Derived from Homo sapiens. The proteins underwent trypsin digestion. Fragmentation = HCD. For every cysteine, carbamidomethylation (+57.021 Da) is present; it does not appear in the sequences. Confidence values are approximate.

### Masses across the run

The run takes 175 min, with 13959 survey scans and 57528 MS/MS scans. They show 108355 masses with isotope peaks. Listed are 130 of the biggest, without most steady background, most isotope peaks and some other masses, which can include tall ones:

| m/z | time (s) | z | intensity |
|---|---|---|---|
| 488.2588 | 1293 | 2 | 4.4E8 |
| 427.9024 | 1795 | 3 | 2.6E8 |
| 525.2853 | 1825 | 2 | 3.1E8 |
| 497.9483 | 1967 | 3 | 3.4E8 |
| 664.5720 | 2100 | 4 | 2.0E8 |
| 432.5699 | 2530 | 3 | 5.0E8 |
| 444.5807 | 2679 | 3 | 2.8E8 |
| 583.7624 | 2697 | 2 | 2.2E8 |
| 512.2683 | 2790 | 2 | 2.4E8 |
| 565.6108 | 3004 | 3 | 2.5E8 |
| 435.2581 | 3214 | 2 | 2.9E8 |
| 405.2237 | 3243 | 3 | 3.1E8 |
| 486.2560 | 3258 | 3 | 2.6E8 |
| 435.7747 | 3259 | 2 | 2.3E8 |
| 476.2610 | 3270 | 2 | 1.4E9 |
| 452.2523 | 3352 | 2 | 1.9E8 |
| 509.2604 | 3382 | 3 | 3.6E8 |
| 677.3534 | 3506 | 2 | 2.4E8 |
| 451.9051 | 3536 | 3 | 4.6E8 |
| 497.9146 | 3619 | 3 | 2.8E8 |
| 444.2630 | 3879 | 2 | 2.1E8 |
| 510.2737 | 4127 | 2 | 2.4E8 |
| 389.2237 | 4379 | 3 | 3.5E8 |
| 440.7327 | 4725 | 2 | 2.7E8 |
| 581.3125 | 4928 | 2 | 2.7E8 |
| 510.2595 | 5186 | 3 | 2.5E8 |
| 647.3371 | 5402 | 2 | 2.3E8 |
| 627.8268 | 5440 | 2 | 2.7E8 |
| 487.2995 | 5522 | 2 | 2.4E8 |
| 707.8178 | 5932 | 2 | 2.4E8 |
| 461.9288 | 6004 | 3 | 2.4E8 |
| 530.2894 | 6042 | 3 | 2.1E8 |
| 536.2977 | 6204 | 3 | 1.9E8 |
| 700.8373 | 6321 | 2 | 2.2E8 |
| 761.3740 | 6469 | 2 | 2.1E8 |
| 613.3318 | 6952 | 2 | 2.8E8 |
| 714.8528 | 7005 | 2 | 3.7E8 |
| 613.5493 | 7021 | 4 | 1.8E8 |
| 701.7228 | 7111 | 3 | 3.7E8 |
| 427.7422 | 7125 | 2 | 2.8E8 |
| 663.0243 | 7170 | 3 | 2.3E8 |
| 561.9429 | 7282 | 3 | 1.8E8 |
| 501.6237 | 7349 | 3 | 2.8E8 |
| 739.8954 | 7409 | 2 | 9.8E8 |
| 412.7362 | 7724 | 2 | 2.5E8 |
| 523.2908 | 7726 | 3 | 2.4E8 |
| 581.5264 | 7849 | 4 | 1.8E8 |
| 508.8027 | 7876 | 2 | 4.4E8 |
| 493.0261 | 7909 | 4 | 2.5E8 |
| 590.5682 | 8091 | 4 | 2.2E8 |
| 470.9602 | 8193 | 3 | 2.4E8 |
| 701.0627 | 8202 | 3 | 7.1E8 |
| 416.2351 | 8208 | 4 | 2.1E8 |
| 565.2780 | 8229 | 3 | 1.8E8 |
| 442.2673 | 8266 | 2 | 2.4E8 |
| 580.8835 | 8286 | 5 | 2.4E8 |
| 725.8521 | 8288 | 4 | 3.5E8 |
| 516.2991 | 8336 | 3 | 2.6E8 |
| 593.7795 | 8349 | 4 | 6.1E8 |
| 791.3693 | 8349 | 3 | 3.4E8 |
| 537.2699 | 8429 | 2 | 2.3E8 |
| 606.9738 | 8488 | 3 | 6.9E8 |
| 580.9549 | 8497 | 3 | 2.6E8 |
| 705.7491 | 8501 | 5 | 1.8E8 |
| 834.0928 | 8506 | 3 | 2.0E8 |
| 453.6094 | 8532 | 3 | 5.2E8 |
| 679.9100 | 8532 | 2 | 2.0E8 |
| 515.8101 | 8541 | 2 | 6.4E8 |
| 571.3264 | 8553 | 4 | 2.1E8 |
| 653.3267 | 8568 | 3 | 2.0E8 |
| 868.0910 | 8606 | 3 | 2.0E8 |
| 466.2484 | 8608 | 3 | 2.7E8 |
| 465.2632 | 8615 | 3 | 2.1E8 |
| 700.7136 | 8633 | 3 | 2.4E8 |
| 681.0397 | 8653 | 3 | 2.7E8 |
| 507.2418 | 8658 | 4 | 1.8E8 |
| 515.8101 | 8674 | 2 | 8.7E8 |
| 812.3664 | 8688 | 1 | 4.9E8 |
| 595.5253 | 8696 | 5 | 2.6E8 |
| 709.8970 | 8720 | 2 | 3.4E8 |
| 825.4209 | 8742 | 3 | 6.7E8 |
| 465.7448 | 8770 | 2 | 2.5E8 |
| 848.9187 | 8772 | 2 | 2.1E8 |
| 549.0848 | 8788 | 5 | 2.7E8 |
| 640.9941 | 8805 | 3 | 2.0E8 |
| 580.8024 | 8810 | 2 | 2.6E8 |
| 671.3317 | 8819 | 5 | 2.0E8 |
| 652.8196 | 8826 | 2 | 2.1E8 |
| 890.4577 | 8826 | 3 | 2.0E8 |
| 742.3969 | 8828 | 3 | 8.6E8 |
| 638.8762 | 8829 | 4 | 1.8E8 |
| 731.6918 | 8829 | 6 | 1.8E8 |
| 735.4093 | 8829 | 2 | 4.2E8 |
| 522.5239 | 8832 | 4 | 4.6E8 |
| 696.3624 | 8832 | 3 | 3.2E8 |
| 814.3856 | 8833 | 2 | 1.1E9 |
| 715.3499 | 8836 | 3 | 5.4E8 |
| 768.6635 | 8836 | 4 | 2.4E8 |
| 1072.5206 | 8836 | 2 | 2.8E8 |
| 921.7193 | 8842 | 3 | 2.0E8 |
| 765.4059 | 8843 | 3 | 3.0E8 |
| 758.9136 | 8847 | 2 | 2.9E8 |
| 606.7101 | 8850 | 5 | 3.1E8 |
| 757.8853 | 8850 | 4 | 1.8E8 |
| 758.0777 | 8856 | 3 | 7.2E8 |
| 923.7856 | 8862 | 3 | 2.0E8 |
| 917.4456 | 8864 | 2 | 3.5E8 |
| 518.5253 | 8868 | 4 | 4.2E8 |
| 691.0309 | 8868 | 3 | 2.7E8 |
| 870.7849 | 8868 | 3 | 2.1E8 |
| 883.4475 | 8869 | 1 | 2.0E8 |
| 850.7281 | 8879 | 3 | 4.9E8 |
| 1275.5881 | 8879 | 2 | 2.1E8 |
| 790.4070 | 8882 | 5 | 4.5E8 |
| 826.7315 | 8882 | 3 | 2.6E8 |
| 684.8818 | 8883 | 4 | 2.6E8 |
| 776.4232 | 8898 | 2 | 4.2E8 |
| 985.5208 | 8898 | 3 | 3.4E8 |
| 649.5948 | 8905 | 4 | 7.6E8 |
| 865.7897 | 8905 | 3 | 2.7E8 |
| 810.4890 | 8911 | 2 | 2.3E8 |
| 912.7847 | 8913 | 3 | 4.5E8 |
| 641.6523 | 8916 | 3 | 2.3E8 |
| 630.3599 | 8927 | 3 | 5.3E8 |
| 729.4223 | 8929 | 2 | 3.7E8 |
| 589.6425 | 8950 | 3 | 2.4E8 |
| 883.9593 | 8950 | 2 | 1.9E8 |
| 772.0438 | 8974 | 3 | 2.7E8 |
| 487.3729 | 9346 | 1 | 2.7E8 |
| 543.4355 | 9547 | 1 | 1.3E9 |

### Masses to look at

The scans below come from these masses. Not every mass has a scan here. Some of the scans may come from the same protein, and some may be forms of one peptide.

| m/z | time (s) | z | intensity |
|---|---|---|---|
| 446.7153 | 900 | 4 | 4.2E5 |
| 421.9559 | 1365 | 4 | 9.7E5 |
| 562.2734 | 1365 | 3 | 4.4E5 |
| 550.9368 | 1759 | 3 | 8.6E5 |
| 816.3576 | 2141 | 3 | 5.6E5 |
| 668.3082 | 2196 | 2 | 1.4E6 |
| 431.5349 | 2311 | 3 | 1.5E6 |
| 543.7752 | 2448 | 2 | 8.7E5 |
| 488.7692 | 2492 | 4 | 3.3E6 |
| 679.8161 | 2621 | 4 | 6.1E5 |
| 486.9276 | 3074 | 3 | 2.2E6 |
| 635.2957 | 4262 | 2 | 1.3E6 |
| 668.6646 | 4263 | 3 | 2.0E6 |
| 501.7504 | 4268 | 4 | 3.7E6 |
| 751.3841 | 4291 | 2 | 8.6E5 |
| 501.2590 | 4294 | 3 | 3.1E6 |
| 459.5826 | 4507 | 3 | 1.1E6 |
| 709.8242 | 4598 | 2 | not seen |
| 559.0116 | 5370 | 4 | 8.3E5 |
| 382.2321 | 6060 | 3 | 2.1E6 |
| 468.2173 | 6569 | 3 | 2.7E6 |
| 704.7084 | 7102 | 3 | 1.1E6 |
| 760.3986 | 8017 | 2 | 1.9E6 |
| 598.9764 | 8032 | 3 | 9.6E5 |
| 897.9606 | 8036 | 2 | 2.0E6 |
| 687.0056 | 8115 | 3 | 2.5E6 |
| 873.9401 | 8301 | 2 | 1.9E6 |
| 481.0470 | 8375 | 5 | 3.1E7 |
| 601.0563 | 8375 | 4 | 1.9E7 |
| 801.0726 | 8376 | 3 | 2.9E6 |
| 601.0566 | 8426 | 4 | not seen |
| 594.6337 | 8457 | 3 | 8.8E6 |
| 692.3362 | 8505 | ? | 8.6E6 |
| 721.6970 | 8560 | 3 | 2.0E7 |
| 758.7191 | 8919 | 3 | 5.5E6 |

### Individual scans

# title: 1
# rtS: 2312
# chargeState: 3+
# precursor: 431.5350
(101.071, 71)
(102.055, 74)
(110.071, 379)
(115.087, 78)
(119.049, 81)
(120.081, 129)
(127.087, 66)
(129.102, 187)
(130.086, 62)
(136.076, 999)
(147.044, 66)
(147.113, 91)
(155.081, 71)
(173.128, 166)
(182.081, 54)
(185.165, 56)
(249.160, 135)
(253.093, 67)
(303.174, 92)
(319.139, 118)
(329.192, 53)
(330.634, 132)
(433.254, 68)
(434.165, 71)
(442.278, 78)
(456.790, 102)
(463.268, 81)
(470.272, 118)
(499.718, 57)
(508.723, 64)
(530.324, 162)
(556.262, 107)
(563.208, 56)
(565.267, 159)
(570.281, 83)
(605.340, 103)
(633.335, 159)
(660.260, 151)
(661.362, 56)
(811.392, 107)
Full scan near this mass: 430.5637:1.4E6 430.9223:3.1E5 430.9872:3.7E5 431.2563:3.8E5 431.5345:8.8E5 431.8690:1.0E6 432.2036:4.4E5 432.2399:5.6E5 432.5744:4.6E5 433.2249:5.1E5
Ranked matches:
  YLRAEPEDHY	99%
From: Actin-related protein 3 (ACTR3, P61158) (or a close relative)
Labelled peaks: 102.06 Imm-E; 110.07 Imm-H; 136.08 Imm-Y; 182.08 y1; 249.16 a2; 253.09 int. DH; 319.14 y2; 330.63 y5++; 433.25 b3; 434.17 y3; 470.27 int. LRAE; 499.72 y8-H2O++; 508.72 y8++; 556.26 b9++; 563.21 y4; 565.27 y9++; 605.34 a5; 633.34 b5; 660.26 y5

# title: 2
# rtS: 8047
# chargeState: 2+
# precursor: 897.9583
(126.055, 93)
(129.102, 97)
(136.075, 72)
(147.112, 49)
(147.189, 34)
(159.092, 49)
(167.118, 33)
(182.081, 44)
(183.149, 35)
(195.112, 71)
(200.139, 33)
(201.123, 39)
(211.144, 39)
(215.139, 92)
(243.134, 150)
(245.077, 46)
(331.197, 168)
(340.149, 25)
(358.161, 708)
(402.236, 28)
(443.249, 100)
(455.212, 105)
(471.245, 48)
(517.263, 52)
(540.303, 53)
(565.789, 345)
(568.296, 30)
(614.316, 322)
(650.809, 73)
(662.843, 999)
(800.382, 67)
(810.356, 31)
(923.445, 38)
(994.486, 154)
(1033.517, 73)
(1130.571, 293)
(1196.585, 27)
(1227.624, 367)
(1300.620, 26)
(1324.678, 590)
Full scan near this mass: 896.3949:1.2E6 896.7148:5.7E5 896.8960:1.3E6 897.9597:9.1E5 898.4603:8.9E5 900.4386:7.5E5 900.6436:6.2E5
Ranked matches:
  LEDLPPPPEYELAPSK	99%
From: G-rich sequence factor 1 (GRSF1, Q12849)
Labelled peaks: 129.10 y1-H2O; 136.08 Imm-Y; 147.11 y1; 167.12 int. PP-CO; 183.15 int. LP-CO; 195.11 int. PP; 211.14 int. LP; 215.14 a2; 243.13 b2; 245.08 int. ED; 331.20 y3; 340.15 b3-H2O; 358.16 b3; 402.24 y4; 443.25 a4; 455.21 int. EDLP; 471.25 b4; 517.26 y9++; 540.30 a5; 565.79 y10++; 568.30 b5; 614.32 y11++; 662.84 y12++; 1033.52 y9; 1130.57 y10; 1227.62 y11; 1324.68 y12

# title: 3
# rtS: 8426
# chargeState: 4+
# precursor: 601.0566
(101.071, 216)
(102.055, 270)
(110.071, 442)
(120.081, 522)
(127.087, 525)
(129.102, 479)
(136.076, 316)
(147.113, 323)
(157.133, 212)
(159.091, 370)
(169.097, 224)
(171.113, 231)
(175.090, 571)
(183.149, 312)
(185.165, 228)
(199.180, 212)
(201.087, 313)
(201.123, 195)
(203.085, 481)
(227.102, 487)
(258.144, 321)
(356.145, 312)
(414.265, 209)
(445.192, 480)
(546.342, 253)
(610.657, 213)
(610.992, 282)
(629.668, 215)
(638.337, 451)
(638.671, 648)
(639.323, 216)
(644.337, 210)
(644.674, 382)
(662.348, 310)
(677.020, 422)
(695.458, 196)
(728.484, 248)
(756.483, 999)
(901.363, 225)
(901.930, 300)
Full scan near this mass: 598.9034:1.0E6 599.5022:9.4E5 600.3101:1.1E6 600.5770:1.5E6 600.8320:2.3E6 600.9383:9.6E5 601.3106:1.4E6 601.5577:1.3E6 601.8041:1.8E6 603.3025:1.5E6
Ranked matches:
  AMVALIDVFHQYSGREGDKHK	90%
From: Protein S100-B (S100B, P04271)
Labelled peaks: 101.07 Imm-Q; 102.06 Imm-E; 110.07 Imm-H; 120.08 Imm-F; 129.10 y1-H2O; 136.08 Imm-Y; 147.11 y1; 175.09 a2; 203.09 b2; 639.32 y16+++; 901.93 y15++

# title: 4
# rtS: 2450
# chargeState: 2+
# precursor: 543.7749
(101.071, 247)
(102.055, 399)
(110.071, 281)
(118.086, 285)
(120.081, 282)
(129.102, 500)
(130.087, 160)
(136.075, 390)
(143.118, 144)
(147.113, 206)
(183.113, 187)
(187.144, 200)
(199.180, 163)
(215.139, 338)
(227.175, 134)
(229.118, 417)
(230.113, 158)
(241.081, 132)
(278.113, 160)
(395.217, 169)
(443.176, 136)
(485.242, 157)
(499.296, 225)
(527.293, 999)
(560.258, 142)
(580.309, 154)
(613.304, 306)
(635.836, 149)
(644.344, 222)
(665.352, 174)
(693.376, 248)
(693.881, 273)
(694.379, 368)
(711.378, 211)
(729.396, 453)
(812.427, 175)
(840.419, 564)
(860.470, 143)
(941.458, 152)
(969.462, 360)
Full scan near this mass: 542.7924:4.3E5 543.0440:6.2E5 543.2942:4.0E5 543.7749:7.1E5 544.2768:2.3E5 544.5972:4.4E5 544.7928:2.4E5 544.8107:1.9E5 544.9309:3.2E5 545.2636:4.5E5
Ranked matches:
  RELQPSEEV	98%
From: NADH dehydrogenase [ubiquinone] 1 beta subcomplex subunit 1 (NDUFB1, O75438)
Labelled peaks: 101.07 Imm-Q; 102.06 Imm-E; 118.09 y1; 229.12 y2-H2O; 443.18 int. PSEE; 499.30 a4; 527.29 b4; 560.26 y5; 711.38 b6; 812.43 a7; 840.42 b7; 969.46 b8

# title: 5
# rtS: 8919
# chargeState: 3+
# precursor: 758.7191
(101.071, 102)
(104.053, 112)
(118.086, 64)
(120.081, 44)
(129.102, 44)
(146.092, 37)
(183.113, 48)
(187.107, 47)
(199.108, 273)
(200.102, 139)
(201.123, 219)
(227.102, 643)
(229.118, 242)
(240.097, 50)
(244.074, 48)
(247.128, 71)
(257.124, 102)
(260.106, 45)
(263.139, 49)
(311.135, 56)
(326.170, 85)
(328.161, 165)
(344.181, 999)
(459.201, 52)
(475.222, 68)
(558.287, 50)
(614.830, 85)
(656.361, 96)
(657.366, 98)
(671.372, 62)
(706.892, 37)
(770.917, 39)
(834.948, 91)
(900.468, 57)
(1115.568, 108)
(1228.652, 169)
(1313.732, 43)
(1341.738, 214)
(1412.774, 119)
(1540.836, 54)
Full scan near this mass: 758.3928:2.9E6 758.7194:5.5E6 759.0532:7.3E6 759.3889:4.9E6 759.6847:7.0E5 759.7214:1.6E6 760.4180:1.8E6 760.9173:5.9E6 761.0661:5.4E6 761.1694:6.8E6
Ranked matches:
  VSNTLESRLDLIAQQMMPEV	99%
From: V-type proton ATPase subunit E 1 (ATP6V1E1, P36543)
Labelled peaks: 101.07 Imm-Q; 104.05 Imm-M; 118.09 y1; 187.11 b2; 199.11 int. PE-CO; 200.10 int. AQ; 227.10 int. PE; 229.12 y2-H2O; 247.13 y2; 257.12 int. QQ; 260.11 int. QM; 326.17 y3-H2O; 328.16 int. AQQ; 344.18 y3; 459.20 int. AQQM; 475.22 y4; 558.29 b10++; 614.83 b11++; 671.37 b12++; 706.89 b13++; 770.92 b14++; 834.95 b15++; 900.47 b16++; 1115.57 b10; 1228.65 b11; 1341.74 b12; 1412.77 b13; 1540.84 b14

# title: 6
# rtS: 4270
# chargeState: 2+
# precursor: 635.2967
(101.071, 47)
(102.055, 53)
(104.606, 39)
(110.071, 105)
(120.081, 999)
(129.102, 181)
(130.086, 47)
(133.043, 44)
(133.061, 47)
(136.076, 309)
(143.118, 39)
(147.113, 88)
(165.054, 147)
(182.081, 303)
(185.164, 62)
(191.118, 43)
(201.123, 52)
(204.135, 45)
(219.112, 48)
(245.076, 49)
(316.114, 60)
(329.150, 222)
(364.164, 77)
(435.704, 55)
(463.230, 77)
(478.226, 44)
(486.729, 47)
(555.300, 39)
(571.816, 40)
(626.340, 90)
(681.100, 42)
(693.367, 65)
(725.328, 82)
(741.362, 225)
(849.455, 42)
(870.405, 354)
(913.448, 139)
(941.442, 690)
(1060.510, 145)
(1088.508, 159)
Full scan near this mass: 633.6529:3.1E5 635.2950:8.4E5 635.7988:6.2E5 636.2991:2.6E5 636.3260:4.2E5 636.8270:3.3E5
Ranked matches:
  ANNRVADEAFY	99%
From: Clathrin light chain A (CLTA, P09496)
Labelled peaks: 102.06 Imm-E; 120.08 Imm-F; 136.08 Imm-Y; 182.08 y1; 191.12 int. AF-CO; 219.11 int. AF; 245.08 int. DE; 316.11 int. ADE; 329.15 y2; 435.70 b8++; 555.30 b5; 626.34 b6; 741.36 b7; 870.41 b8; 913.45 a9; 941.44 b9; 1060.51 a10; 1088.51 b10

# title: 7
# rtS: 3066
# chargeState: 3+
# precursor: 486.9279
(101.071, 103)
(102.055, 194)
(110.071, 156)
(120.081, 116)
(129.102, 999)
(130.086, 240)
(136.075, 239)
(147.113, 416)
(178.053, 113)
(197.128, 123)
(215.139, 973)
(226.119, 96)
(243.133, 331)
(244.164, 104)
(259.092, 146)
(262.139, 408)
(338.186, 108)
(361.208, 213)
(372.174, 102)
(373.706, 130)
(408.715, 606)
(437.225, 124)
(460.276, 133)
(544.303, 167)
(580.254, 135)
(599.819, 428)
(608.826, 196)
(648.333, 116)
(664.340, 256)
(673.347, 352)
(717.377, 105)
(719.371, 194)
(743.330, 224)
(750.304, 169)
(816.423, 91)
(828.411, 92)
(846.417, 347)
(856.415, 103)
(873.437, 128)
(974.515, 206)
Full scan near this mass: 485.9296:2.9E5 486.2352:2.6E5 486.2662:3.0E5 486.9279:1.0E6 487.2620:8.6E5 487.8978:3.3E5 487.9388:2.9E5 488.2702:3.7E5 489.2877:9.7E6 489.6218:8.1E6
Ranked matches:
  LEEIKEQEVVDK	99%
From: Protein S100-B (S100B, P04271)
Labelled peaks: 101.07 Imm-Q; 102.06 Imm-E; 129.10 y1-H2O; 130.09 y1-NH3; 147.11 y1; 215.14 a2; 243.13 b2; 259.09 int. EE; 262.14 y2; 361.21 y3; 372.17 b3; 460.28 y4; 544.30 y9++; 599.82 y10-H2O++; 608.83 y10++; 664.34 y11-H2O++; 673.35 y11++; 717.38 y6; 828.41 y7-H2O; 846.42 y7; 974.52 y8

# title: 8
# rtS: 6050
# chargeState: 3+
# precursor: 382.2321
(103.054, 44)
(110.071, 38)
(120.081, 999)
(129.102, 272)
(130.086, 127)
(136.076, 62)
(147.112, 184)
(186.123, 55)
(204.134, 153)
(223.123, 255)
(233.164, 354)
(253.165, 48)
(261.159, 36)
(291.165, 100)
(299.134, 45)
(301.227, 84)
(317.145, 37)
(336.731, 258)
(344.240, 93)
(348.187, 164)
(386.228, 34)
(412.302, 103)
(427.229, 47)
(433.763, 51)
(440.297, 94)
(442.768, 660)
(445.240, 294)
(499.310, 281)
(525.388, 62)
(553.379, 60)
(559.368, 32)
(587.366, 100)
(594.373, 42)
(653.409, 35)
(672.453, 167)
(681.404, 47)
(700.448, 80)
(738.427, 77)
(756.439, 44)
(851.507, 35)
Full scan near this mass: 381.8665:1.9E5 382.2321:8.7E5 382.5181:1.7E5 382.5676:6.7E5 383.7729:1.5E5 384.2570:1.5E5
Ranked matches:
  FILLRSPGNK	98%
From: Pleckstrin homology domain-containing family O member 2 (PLEKHO2, Q8TD55)
Labelled peaks: 120.08 Imm-F; 129.10 y1-H2O; 130.09 y1-NH3; 147.11 y1; 233.16 a2; 261.16 b2; 386.23 y7++; 433.76 b8-H2O++; 442.77 b8++; 499.31 y9++

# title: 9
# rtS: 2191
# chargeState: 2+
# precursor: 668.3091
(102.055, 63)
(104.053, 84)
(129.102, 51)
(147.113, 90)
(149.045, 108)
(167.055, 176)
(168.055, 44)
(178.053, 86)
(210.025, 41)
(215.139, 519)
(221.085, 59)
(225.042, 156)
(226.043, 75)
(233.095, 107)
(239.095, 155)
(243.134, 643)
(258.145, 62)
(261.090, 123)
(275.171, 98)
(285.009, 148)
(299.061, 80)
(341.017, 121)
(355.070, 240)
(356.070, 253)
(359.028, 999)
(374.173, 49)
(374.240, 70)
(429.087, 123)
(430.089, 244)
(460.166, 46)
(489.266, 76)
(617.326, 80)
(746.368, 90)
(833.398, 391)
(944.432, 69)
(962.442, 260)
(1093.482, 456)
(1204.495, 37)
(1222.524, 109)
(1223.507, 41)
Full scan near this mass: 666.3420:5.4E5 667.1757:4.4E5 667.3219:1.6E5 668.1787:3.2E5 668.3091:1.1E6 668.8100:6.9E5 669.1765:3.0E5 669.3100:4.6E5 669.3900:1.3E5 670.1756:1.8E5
Ranked matches:
  IEMESEQDVQK	99%
From: G-rich sequence factor 1 (GRSF1, Q12849)
Labelled peaks: 102.06 Imm-E; 104.05 Imm-M; 129.10 y1-H2O; 147.11 y1; 215.14 a2; 233.10 int. EM-CO; 243.13 b2; 258.15 y2-NH3; 261.09 int. EM; 275.17 y2; 374.17 b3; 374.24 y3; 460.17 int. SEQD; 489.27 y4; 617.33 y5; 746.37 y6; 833.40 y7; 944.43 y8-H2O; 962.44 y8; 1093.48 y9; 1222.52 y10

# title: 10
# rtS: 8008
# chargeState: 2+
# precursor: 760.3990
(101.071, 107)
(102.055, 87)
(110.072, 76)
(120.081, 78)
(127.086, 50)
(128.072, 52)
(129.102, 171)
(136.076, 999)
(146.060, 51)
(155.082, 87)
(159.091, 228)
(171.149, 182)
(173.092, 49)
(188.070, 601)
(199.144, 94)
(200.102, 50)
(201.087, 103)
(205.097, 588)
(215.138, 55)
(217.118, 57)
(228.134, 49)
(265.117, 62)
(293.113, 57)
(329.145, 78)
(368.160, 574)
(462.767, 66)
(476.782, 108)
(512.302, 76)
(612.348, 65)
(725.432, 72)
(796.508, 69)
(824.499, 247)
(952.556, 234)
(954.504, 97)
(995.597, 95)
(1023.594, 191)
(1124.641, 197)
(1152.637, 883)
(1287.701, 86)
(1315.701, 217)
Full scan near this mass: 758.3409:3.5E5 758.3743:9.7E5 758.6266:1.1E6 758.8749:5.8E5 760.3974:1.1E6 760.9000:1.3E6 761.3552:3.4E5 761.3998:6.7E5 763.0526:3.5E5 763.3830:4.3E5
Ranked matches:
  VVQERLVQAEYW	99%
From: Palmitoyl-protein thioesterase 1 (PPT1, P50897)
Labelled peaks: 101.07 Imm-Q; 102.06 Imm-E; 136.08 Imm-Y; 159.09 Imm-W; 171.15 a2; 173.09 int. AE-CO; 199.14 b2; 200.10 int. QA; 201.09 int. AE; 205.10 y1; 228.13 int. VQ; 265.12 int. EY-CO; 293.11 int. EY; 329.15 int. QAE; 368.16 y2; 476.78 b8++; 512.30 b9++; 612.35 b5; 725.43 b6; 796.51 a7; 824.50 b7; 952.56 b8; 995.60 a9; 1023.59 b9; 1124.64 a10; 1152.64 b10; 1287.70 a11; 1315.70 b11

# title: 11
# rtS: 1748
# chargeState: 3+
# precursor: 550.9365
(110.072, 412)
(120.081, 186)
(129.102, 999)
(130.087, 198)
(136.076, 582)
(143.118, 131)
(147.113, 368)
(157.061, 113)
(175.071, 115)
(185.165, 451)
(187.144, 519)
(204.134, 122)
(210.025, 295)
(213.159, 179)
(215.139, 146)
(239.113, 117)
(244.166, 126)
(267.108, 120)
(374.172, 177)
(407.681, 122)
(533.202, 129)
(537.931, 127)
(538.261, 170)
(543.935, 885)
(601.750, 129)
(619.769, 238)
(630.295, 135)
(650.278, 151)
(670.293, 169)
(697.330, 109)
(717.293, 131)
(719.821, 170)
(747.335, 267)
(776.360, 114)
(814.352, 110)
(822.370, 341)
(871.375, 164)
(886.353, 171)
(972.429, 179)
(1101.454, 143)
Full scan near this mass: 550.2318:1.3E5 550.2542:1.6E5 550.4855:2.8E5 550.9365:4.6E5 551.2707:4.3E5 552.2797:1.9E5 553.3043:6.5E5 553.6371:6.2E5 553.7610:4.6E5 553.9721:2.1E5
Ranked matches:
  VLVTHETGPDEDNPK	99%
From: Plexin-A4 (PLXNA4, Q9HCM2)
Labelled peaks: 110.07 Imm-H; 129.10 y1-H2O; 130.09 y1-NH3; 147.11 y1; 185.17 a2; 213.16 b2; 244.17 y2; 407.68 y7++; 619.77 y11++; 670.29 y12++; 717.29 y6; 719.82 y13++; 776.36 y14++; 814.35 y7; 871.38 y8; 972.43 y9; 1101.45 y10

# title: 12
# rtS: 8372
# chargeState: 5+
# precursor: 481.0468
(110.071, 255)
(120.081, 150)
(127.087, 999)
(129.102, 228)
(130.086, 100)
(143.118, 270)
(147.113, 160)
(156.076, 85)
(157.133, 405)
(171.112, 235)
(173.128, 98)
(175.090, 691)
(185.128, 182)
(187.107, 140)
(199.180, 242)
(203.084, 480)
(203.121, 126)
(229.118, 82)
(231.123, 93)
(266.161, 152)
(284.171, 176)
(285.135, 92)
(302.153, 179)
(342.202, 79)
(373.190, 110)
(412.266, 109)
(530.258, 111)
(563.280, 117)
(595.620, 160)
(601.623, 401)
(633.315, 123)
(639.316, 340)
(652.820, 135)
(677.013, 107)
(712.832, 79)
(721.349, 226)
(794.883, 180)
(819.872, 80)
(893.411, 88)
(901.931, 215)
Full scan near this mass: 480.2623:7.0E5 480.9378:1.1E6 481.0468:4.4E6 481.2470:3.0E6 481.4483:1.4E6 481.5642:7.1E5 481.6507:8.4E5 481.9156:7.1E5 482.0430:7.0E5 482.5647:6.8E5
The same neutral mass as scan 3, at another charge. The peaks in common include that scan's b2, y1, y15++ and y16+++.
Ranked matches:
  AMVALIDVFHQYSGREGDKHK	99%
From: Protein S100-B (S100B, P04271)
Labelled peaks: 110.07 Imm-H; 120.08 Imm-F; 129.10 y1-H2O; 130.09 y1-NH3; 143.12 int. VA-CO; 147.11 y1; 157.13 int. AL-CO; 171.11 int. VA; 175.09 a2; 185.13 int. AL; 203.08 b2; 229.12 int. ID; 266.16 y2-H2O; 284.17 y2; 285.14 int. FH; 302.15 b3; 342.20 int. LID; 373.19 b4; 412.27 y3; 530.26 y13+++; 563.28 y14+++; 601.62 y15+++; 639.32 y16+++; 652.82 y11++; 677.01 y17+++; 712.83 y12-NH3++; 721.35 y12++; 794.88 y13++; 893.41 y15-NH3++; 901.93 y15++

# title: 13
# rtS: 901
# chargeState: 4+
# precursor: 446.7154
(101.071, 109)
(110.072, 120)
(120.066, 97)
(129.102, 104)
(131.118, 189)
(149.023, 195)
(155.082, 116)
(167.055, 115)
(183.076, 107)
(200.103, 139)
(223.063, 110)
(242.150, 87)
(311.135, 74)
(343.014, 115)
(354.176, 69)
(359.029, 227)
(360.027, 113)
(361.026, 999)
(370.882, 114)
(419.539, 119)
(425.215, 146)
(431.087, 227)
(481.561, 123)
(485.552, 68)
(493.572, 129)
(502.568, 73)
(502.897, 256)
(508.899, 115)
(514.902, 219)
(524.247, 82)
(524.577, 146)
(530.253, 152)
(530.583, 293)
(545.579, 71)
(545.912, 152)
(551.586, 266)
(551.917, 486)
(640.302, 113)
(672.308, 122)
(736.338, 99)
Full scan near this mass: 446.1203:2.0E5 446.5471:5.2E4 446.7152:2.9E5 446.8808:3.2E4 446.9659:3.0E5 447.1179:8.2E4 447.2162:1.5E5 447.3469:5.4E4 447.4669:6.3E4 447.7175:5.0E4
Ranked matches:
  IQAQEDREKGQM[+15.9949]PHT	90%
From: Isoform 3 of Coronin-7 (CORO7, P57737-3) (or a close relative)
Labelled peaks: 101.07 Imm-Q; 110.07 Imm-H; 120.07 y1; 242.15 b2; 354.18 y3; 514.90 y13+++; 640.30 y11-CH4SO++; 672.31 y11++; 736.34 y12++

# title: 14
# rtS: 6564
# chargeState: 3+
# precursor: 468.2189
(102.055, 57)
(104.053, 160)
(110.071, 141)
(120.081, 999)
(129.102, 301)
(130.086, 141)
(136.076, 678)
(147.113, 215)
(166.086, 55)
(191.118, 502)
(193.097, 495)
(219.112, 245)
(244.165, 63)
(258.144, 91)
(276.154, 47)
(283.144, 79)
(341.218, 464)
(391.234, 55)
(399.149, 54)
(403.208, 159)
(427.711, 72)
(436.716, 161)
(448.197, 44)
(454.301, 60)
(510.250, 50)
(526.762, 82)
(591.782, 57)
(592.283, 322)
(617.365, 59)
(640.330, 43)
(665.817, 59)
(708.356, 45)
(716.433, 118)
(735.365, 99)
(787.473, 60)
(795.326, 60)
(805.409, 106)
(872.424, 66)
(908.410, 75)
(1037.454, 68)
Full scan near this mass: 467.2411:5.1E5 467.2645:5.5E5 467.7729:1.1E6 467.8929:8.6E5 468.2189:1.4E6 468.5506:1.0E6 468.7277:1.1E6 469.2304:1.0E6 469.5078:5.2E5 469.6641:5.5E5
Ranked matches:
  GYYFHTENPFK	99%
From: PEX5-related protein (PEX5L, Q8IYB4)
Labelled peaks: 102.06 Imm-E; 110.07 Imm-H; 120.08 Imm-F; 129.10 y1-H2O; 130.09 y1-NH3; 136.08 Imm-Y; 147.11 y1; 193.10 a2; 391.23 y3; 427.71 y7-H2O++; 436.72 y7++; 448.20 int. YFH; 510.25 y8++; 591.78 y9++; 735.37 y6; 872.42 y7
Looks chimeric with: FAVYLPPK/2 at m/z 467.77, with 219.11 b2; 244.17 y2; 341.22 y3; 454.30 y4; 617.37 y5; 716.43 y6; 787.47 y7

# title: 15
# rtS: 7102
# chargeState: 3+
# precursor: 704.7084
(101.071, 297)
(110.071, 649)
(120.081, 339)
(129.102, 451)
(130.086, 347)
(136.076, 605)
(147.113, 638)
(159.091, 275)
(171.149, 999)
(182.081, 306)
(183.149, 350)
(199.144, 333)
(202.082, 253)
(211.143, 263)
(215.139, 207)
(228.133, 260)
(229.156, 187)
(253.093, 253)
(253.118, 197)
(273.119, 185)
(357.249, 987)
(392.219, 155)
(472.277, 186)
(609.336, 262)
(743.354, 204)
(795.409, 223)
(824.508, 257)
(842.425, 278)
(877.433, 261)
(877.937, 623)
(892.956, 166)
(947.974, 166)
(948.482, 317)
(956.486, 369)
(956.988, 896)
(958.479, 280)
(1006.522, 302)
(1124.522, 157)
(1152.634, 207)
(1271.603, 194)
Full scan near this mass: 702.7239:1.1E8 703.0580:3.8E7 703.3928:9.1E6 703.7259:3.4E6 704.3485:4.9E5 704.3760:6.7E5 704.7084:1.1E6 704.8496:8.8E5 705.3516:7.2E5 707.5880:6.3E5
Ranked matches:
  VVQERLVQAEYWHDPIK as its M+2 isotope	99%
From: Palmitoyl-protein thioesterase 1 (PPT1, P50897)
Labelled peaks: 101.07 Imm-Q; 110.07 Imm-H; 129.10 y1-H2O; 130.09 y1-NH3; 136.08 Imm-Y; 147.11 y1; 159.09 Imm-W; 171.15 a2; 183.15 int. PI-CO; 199.14 b2; 211.14 int. PI; 228.13 int. VQ; 253.09 int. HD; 357.25 y3; 472.28 y4; 609.34 y5; 795.41 y6; 824.51 b7; 877.43 b14++; 877.94 b14++ isotope; 947.97 y15-NH3++; 948.48 y15-NH3++ isotope; 956.49 y15++; 956.99 y15++ isotope; 958.48 y7; 1152.63 b10

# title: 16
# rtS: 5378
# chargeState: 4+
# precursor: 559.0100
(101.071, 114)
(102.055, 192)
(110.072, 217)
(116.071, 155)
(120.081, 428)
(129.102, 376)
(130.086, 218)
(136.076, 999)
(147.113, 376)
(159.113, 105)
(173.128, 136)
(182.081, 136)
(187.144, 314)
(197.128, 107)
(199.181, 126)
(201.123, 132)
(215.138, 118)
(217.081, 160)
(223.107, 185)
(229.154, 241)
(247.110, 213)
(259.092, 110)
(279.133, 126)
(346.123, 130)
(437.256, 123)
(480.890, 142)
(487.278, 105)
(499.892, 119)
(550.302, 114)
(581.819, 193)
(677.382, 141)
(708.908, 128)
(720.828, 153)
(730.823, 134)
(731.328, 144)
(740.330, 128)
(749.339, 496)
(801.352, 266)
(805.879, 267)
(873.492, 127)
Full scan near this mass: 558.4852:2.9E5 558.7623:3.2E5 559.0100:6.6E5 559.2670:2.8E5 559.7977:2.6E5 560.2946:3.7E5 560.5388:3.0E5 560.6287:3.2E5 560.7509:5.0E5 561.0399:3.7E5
Ranked matches:
  YSEEILGPLDHDDQCGKQK as its M+1 isotope	60%
From: Plexin-A4 (PLXNA4, Q9HCM2), if the peptide is right
Labelled peaks: 101.07 Imm-Q; 102.06 Imm-E; 110.07 Imm-H; 129.10 y1-H2O; 130.09 y1-NH3; 136.08 Imm-Y; 147.11 y1; 217.08 int. SE; 223.11 a2; 259.09 int. EE; 346.12 int. SEE; 480.89 y12+++; 499.89 y13+++; 720.83 y12++; 740.33 y13-H2O++; 749.34 y13++; 805.88 y14++

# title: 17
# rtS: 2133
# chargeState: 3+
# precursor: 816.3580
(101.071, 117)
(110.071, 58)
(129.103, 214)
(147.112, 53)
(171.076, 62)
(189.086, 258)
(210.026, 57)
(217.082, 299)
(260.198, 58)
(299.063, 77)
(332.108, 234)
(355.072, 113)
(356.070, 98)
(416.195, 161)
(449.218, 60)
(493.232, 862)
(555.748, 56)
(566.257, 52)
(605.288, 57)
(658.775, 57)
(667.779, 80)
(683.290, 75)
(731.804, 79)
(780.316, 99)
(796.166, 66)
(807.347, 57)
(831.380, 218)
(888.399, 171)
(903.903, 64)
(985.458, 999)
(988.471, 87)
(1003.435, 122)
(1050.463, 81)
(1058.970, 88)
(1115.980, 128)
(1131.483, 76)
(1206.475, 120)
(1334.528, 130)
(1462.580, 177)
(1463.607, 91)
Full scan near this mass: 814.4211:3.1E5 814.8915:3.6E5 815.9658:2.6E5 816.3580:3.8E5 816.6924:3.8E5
Ranked matches:
  SEDPDVHPEAEQQPGPESGEGQK	90%
From: Rho guanine nucleotide exchange factor TIAM2 (TIAM2, Q8IVF5)
Labelled peaks: 101.07 Imm-Q; 110.07 Imm-H; 129.10 y1-H2O; 147.11 y1; 189.09 a2; 217.08 b2; 332.11 b3; 416.20 y8++; 493.23 y10++; 605.29 y6; 658.78 b12-H2O++; 667.78 b12++; 731.80 b13++; 780.32 b7; 831.38 y8; 888.40 y9; 985.46 y10; 1115.98 y21++; 1206.48 b11; 1334.53 b12; 1462.58 b13

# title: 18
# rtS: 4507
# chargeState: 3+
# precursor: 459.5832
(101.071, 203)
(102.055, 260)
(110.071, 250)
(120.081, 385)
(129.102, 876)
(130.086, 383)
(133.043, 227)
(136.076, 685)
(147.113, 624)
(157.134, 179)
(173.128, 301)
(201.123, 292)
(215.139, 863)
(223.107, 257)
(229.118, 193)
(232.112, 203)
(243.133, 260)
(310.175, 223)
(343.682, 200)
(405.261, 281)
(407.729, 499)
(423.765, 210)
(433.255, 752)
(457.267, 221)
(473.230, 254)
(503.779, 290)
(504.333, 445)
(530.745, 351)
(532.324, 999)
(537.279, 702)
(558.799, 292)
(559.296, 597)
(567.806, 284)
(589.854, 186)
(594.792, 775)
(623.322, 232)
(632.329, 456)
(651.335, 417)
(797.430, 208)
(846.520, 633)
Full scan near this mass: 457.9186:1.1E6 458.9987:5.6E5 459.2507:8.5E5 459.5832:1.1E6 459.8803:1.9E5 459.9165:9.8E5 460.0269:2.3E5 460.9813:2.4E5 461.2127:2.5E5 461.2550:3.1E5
Ranked matches:
  LEQCPIRGLYK	99%
From: Prolyl endopeptidase (PREP, P48147)
Labelled peaks: 101.07 Imm-Q; 102.06 Imm-E; 129.10 y1-H2O; 130.09 y1-NH3; 133.04 Imm-C(cam); 136.08 Imm-Y; 147.11 y1; 215.14 a2; 243.13 b2; 310.18 y2; 423.77 y7++; 503.78 y8++; 559.30 y9-NH3++; 567.81 y9++; 623.32 y10-H2O++; 632.33 y10++; 846.52 y7

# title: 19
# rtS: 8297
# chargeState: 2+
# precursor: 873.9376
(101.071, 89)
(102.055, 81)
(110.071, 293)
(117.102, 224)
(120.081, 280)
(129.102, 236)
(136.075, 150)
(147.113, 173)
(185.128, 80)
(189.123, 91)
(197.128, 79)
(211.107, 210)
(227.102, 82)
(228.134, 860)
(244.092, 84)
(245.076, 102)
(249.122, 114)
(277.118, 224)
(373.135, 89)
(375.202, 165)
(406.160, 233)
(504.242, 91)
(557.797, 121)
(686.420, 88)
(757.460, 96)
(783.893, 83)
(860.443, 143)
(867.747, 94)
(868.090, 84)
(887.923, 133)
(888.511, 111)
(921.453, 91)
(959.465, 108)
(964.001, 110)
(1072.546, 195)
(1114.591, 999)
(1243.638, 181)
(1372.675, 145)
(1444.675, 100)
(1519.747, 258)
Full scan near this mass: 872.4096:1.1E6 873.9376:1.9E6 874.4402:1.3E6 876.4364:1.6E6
Ranked matches:
  VQFEEPEMANQALLK	99%
From: G-rich sequence factor 1 (GRSF1, Q12849)
Labelled peaks: 101.07 Imm-Q; 102.06 Imm-E; 120.08 Imm-F; 129.10 y1-H2O; 147.11 y1; 185.13 int. AL; 211.11 b2-NH3; 227.10 int. EP; 228.13 b2; 249.12 int. FE-CO; 277.12 int. FE; 375.20 b3; 406.16 int. FEE; 504.24 b4; 557.80 y10++; 686.42 y6; 757.46 y7; 1114.59 y10; 1243.64 y11; 1372.68 y12; 1519.75 y13

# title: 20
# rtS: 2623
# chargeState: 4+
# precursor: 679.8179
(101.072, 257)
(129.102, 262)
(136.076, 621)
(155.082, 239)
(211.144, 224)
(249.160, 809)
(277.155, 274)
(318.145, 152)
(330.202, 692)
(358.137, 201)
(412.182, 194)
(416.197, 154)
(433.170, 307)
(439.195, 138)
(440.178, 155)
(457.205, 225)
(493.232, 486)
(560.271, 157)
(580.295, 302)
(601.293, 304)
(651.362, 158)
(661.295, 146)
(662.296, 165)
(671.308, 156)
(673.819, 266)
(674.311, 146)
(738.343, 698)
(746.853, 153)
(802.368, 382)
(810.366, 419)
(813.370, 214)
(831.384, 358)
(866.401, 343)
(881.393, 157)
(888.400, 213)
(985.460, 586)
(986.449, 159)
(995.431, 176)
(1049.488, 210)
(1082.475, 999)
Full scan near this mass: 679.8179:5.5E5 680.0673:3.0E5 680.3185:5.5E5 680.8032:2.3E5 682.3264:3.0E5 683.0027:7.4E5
Against scan 17, this peptide measures about 269.19 Da heavier. Recurring here: scan 17's y8, y8++, y9, y10 and y10++. Shifted by that mass, divided by the ion's charge: that scan's b3 to 601.29 (b5 here), b7 to 1049.49 (b9 here), b12++ to 802.37 (b14++ here), b13++ to 866.40 (b15++ here).
Ranked matches:
  RISEDPDVHPEAEQQPGPESGEGQK	90%
From: Rho guanine nucleotide exchange factor TIAM2 (TIAM2, Q8IVF5)
Labelled peaks: 101.07 Imm-Q; 129.10 y1-H2O; 416.20 y8++; 457.21 int. AEQQ; 493.23 y10++; 601.29 b5; 673.82 b12++; 738.34 b13++; 802.37 b14++; 813.37 b7; 831.38 y8; 866.40 b15++; 888.40 y9; 985.46 y10; 1049.49 b9

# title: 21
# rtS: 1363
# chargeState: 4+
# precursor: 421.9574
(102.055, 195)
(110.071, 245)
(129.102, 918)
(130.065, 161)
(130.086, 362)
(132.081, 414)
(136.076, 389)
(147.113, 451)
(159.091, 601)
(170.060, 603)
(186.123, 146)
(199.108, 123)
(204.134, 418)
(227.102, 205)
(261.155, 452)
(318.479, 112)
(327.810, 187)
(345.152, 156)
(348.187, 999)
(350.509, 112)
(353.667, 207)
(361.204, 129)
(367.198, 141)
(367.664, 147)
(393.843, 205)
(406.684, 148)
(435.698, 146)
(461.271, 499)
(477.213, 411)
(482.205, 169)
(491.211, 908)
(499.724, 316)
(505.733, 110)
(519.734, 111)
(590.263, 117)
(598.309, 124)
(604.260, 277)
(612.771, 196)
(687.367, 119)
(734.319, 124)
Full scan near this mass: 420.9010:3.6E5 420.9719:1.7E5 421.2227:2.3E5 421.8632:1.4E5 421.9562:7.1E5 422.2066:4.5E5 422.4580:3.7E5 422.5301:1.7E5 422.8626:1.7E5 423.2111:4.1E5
Ranked matches:
  WSSEHRSQPELSGGK	99%
From: PEX5-related protein (PEX5L, Q8IYB4)
Labelled peaks: 102.06 Imm-E; 110.07 Imm-H; 129.10 y1-H2O; 130.09 y1-NH3; 147.11 y1; 159.09 Imm-W; 186.12 y2-H2O; 199.11 int. PE-CO; 204.13 y2; 227.10 int. PE; 261.16 y3; 348.19 y4; 435.70 b7++; 461.27 y5; 491.21 b8-NH3++; 499.72 b8++; 598.31 y11++; 604.26 b10-NH3++; 612.77 b10++; 687.37 y7

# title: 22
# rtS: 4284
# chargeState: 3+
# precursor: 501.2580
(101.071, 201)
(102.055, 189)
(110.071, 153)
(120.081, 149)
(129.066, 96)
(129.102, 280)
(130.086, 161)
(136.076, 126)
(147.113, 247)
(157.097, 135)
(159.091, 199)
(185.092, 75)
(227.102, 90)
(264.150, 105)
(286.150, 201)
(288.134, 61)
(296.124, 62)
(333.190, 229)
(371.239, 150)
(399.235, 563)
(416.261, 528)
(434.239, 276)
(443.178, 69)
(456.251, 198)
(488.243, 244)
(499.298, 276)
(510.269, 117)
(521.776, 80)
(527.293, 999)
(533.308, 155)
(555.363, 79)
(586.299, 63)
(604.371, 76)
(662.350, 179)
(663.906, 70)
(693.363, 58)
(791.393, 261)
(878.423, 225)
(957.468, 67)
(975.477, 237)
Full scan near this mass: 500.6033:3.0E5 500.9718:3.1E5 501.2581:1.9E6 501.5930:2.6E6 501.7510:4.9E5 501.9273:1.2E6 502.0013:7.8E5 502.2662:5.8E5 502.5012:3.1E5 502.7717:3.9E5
Against scan 4, this peptide measures about 415.22 Da heavier. Shared peaks include that scan's b4. Shifted by that mass: that scan's y1 to 533.31 (y4 here), y5 to 975.48 (y8 here).
Ranked matches:
  RELQPSEEVTWK	99%
From: NADH dehydrogenase [ubiquinone] 1 beta subcomplex subunit 1 (NDUFB1, O75438)
Labelled peaks: 101.07 Imm-Q; 102.06 Imm-E; 129.10 y1-H2O; 130.09 y1-NH3; 147.11 y1; 157.10 int. PS-CO; 159.09 Imm-W; 185.09 int. PS; 264.15 b4++; 286.15 b2; 288.13 int. TW; 333.19 y2; 371.24 a3; 399.24 b3; 434.24 y3; 443.18 int. PSEE; 488.24 y8++; 499.30 a4; 510.27 b4-NH3; 527.29 b4; 533.31 y4; 662.35 y5; 693.36 b6-H2O; 791.39 y6; 878.42 y7; 957.47 y8-H2O; 975.48 y8

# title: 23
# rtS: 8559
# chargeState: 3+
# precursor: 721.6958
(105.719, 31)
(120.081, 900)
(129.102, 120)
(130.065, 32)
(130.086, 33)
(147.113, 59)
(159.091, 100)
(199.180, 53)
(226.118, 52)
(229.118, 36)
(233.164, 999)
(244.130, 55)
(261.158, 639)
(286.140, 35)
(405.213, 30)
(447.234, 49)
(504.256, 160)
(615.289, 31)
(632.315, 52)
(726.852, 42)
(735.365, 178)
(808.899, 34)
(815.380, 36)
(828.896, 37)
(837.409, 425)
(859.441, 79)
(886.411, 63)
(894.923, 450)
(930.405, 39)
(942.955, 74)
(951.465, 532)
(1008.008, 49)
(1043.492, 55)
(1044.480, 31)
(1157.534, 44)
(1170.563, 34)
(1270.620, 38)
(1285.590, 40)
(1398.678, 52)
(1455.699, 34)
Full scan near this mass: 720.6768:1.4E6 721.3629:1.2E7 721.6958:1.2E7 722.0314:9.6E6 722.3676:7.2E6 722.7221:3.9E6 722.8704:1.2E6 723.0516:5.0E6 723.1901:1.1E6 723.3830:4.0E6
Ranked matches:
  FLIDGFPRNQDNLQGWNK as its M+1 isotope	90%
From: UMP-CMP kinase (CMPK1, P30085)
Labelled peaks: 120.08 Imm-F; 129.10 y1-H2O; 130.09 y1-NH3; 147.11 y1; 159.09 Imm-W; 229.12 int. ID; 233.16 a2; 244.13 y2-NH3; 261.16 b2; 286.14 int. IDG; 447.23 y3; 504.26 y4; 615.29 y5-NH3; 632.32 y5; 726.85 y12-NH3++; 735.37 y12++; 808.90 y13++; 828.90 y14-NH3++; 837.41 y14++; 859.44 y7; 886.41 y15-NH3++; 894.92 y15++; 942.96 b16-NH3++; 951.47 b16++; 1008.01 y17++

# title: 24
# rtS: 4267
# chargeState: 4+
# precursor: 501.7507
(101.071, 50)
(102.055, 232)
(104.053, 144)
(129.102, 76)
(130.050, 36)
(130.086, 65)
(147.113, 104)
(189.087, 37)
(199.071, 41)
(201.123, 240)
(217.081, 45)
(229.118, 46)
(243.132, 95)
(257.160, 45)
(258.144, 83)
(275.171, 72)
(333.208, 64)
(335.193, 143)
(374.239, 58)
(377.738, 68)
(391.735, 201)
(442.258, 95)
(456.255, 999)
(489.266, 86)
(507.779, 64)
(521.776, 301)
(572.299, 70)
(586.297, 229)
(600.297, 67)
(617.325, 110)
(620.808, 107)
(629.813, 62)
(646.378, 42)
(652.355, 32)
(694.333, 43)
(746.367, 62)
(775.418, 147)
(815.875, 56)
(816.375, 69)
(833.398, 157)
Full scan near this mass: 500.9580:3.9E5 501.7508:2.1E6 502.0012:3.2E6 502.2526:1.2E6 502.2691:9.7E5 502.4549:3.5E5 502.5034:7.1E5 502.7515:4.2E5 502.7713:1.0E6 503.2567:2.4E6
Compared with scan 9, the neutral mass is about 668.37 Da heavier. Shared peaks include that scan's y1, y2, y3, y4, y5, y6 and y7.
Ranked matches:
  RRGDALIEMESEQDVQK	99%
From: G-rich sequence factor 1 (GRSF1, Q12849)
Labelled peaks: 101.07 Imm-Q; 102.06 Imm-E; 104.05 Imm-M; 129.10 y1-H2O; 130.09 y1-NH3; 147.11 y1; 189.09 int. ES-CO; 199.07 int. ES-H2O; 217.08 int. ES; 243.13 b4++; 257.16 y2-H2O; 258.14 y2-NH3; 275.17 y2; 335.19 b6++; 374.24 y3; 391.74 b7++; 456.26 b8++; 489.27 y4; 521.78 b9++; 586.30 b10++; 600.30 y5-NH3; 617.33 y5; 620.81 b11-H2O++; 629.81 b11++; 652.36 b6-NH3; 694.33 b12++; 746.37 y6; 815.88 b14++; 816.38 y7-NH3; 833.40 y7

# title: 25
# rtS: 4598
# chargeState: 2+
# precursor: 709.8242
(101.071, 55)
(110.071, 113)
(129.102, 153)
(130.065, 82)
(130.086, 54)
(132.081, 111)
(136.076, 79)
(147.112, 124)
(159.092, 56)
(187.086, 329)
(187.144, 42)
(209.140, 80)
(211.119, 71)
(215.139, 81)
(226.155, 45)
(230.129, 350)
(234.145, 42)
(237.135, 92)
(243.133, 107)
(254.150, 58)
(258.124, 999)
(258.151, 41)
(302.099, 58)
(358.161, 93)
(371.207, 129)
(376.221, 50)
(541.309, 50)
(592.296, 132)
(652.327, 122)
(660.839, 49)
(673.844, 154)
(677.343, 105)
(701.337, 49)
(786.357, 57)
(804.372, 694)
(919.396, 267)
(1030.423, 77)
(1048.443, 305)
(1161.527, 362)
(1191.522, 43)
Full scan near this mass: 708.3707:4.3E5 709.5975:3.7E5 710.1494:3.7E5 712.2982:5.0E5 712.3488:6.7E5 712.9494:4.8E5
Ranked matches:
  AWLEDPDSEQTK	99%
From: Prolyl endopeptidase (PREP, P48147)
Labelled peaks: 101.07 Imm-Q; 129.10 y1-H2O; 130.09 y1-NH3; 147.11 y1; 159.09 Imm-W; 215.14 int. LE-CO; 230.13 a2; 243.13 int. LE; 258.12 b2; 358.16 int. LED; 371.21 b3; 376.22 y3; 592.30 y5; 786.36 y7-H2O; 804.37 y7; 919.40 y8; 1030.42 y9-H2O; 1048.44 y9; 1161.53 y10

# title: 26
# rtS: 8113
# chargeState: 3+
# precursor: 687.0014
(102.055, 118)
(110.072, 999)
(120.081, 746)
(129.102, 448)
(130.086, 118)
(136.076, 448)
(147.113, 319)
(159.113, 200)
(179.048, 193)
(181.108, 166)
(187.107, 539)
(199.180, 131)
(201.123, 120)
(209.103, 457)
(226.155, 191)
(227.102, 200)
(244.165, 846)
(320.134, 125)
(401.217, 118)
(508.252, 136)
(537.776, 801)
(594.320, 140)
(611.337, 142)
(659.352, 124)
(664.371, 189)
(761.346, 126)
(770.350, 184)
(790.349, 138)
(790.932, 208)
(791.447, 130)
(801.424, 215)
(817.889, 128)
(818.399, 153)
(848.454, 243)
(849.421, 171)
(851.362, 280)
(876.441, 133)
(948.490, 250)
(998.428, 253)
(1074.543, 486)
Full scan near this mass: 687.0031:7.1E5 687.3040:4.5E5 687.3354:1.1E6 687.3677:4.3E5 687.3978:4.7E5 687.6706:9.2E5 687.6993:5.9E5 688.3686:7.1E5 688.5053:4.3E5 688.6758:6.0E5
Ranked matches:
  HAEGLNNDFIFHGSIYPK	90%
From: Oxysterol-binding protein-related protein 1 (OSBPL1A, Q9BXW6)
Labelled peaks: 102.06 Imm-E; 110.07 Imm-H; 120.08 Imm-F; 129.10 y1-H2O; 130.09 y1-NH3; 136.08 Imm-Y; 147.11 y1; 181.11 a2; 201.12 int. SI; 209.10 b2; 226.16 y2-H2O; 244.17 y2; 320.13 b3-H2O; 401.22 y7++; 508.25 b5; 664.37 y6; 761.35 b14-H2O++; 770.35 b14++; 801.42 y7; 817.89 b15-H2O++; 851.36 b8; 948.49 y8; 998.43 b9

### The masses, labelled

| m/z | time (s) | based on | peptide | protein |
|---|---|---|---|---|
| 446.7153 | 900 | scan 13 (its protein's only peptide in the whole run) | IQAQEDREKGQM[+15.9949]PHT | CORO7 (or a close relative) (rests on one peptide) |
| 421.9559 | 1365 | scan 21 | WSSEHRSQPELSGGK | PEX5L |
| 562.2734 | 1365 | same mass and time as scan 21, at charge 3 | WSSEHRSQPELSGGK | PEX5L |
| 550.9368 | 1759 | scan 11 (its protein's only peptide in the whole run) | VLVTHETGPDEDNPK | PLXNA4 (rests on one peptide) |
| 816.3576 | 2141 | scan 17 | SEDPDVHPEAEQQPGPESGEGQK | TIAM2 |
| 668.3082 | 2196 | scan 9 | IEMESEQDVQK | GRSF1 |
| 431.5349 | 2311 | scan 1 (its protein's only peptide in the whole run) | YLRAEPEDHY | ACTR3 (or a close relative) (rests on one peptide) |
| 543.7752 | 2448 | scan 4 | RELQPSEEV | NDUFB1 |
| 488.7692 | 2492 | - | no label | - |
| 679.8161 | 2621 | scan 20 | RISEDPDVHPEAEQQPGPESGEGQK | TIAM2 |
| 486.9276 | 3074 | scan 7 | LEEIKEQEVVDK | S100B |
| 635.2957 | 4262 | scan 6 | ANNRVADEAFY | CLTA |
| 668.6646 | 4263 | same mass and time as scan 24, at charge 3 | RRGDALIEMESEQDVQK | GRSF1 |
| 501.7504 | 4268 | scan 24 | RRGDALIEMESEQDVQK | GRSF1 |
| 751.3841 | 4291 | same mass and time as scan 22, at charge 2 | RELQPSEEVTWK | NDUFB1 |
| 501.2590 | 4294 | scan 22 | RELQPSEEVTWK | NDUFB1 |
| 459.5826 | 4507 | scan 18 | LEQCPIRGLYK | PREP |
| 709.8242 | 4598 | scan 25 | AWLEDPDSEQTK | PREP |
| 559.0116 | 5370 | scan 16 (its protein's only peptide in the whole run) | YSEEILGPLDHDDQCGKQK as its M+1 isotope (uncertain) | PLXNA4, if the peptide is right (rests on one peptide) |
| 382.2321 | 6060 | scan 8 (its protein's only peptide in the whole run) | FILLRSPGNK | PLEKHO2 (rests on one peptide) |
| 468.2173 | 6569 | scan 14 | GYYFHTENPFK | PEX5L |
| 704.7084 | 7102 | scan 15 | VVQERLVQAEYWHDPIK as its M+2 isotope | PPT1 |
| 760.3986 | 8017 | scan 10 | VVQERLVQAEYW | PPT1 |
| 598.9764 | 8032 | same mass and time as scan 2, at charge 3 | LEDLPPPPEYELAPSK | GRSF1 |
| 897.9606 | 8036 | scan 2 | LEDLPPPPEYELAPSK | GRSF1 |
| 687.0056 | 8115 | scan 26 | HAEGLNNDFIFHGSIYPK | OSBPL1A |
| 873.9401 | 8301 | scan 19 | VQFEEPEMANQALLK | GRSF1 |
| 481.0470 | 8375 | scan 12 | AMVALIDVFHQYSGREGDKHK | S100B |
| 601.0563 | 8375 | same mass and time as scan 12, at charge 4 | AMVALIDVFHQYSGREGDKHK | S100B |
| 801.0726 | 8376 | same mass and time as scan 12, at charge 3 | AMVALIDVFHQYSGREGDKHK | S100B |
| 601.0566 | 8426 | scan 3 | AMVALIDVFHQYSGREGDKHK | S100B |
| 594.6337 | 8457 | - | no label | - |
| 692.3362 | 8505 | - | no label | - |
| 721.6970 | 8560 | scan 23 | FLIDGFPRNQDNLQGWNK as its M+1 isotope | CMPK1 |
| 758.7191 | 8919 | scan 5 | VSNTLESRLDLIAQQMMPEV | ATP6V1E1 |

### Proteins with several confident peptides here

- Scans 2, 9, 19 and 24: 4 peptides of G-rich sequence factor 1 (GRSF1, Q12849). These scans cover residues 126-141, 192-208 and 295-309 of its 480 residues.
- Scans 3, 7 and 12: 2 peptides of Protein S100-B (S100B, P04271). These scans cover residues 7-27 and 45-56 of its 92 residues.
- Scans 4 and 22: 2 peptides of NADH dehydrogenase [ubiquinone] 1 beta subcomplex subunit 1 (NDUFB1, O75438). These scans cover residues 47-58 of its 58 residues.
- Scans 10 and 15: 2 peptides of Palmitoyl-protein thioesterase 1 (PPT1, P50897). These scans cover residues 175-191 of its 306 residues.
- Scans 14 and 21: 2 peptides of PEX5-related protein (PEX5L, Q8IYB4). These scans cover residues 210-224 and 314-324 of its 626 residues.
- Scans 17 and 20: 2 peptides of Rho guanine nucleotide exchange factor TIAM2 (TIAM2, Q8IVF5). These scans cover residues 1596-1620 of its 1701 residues.
- Scans 18 and 25: 2 peptides of Prolyl endopeptidase (PREP, P48147). These scans cover residues 29-40 and 54-64 of its 710 residues.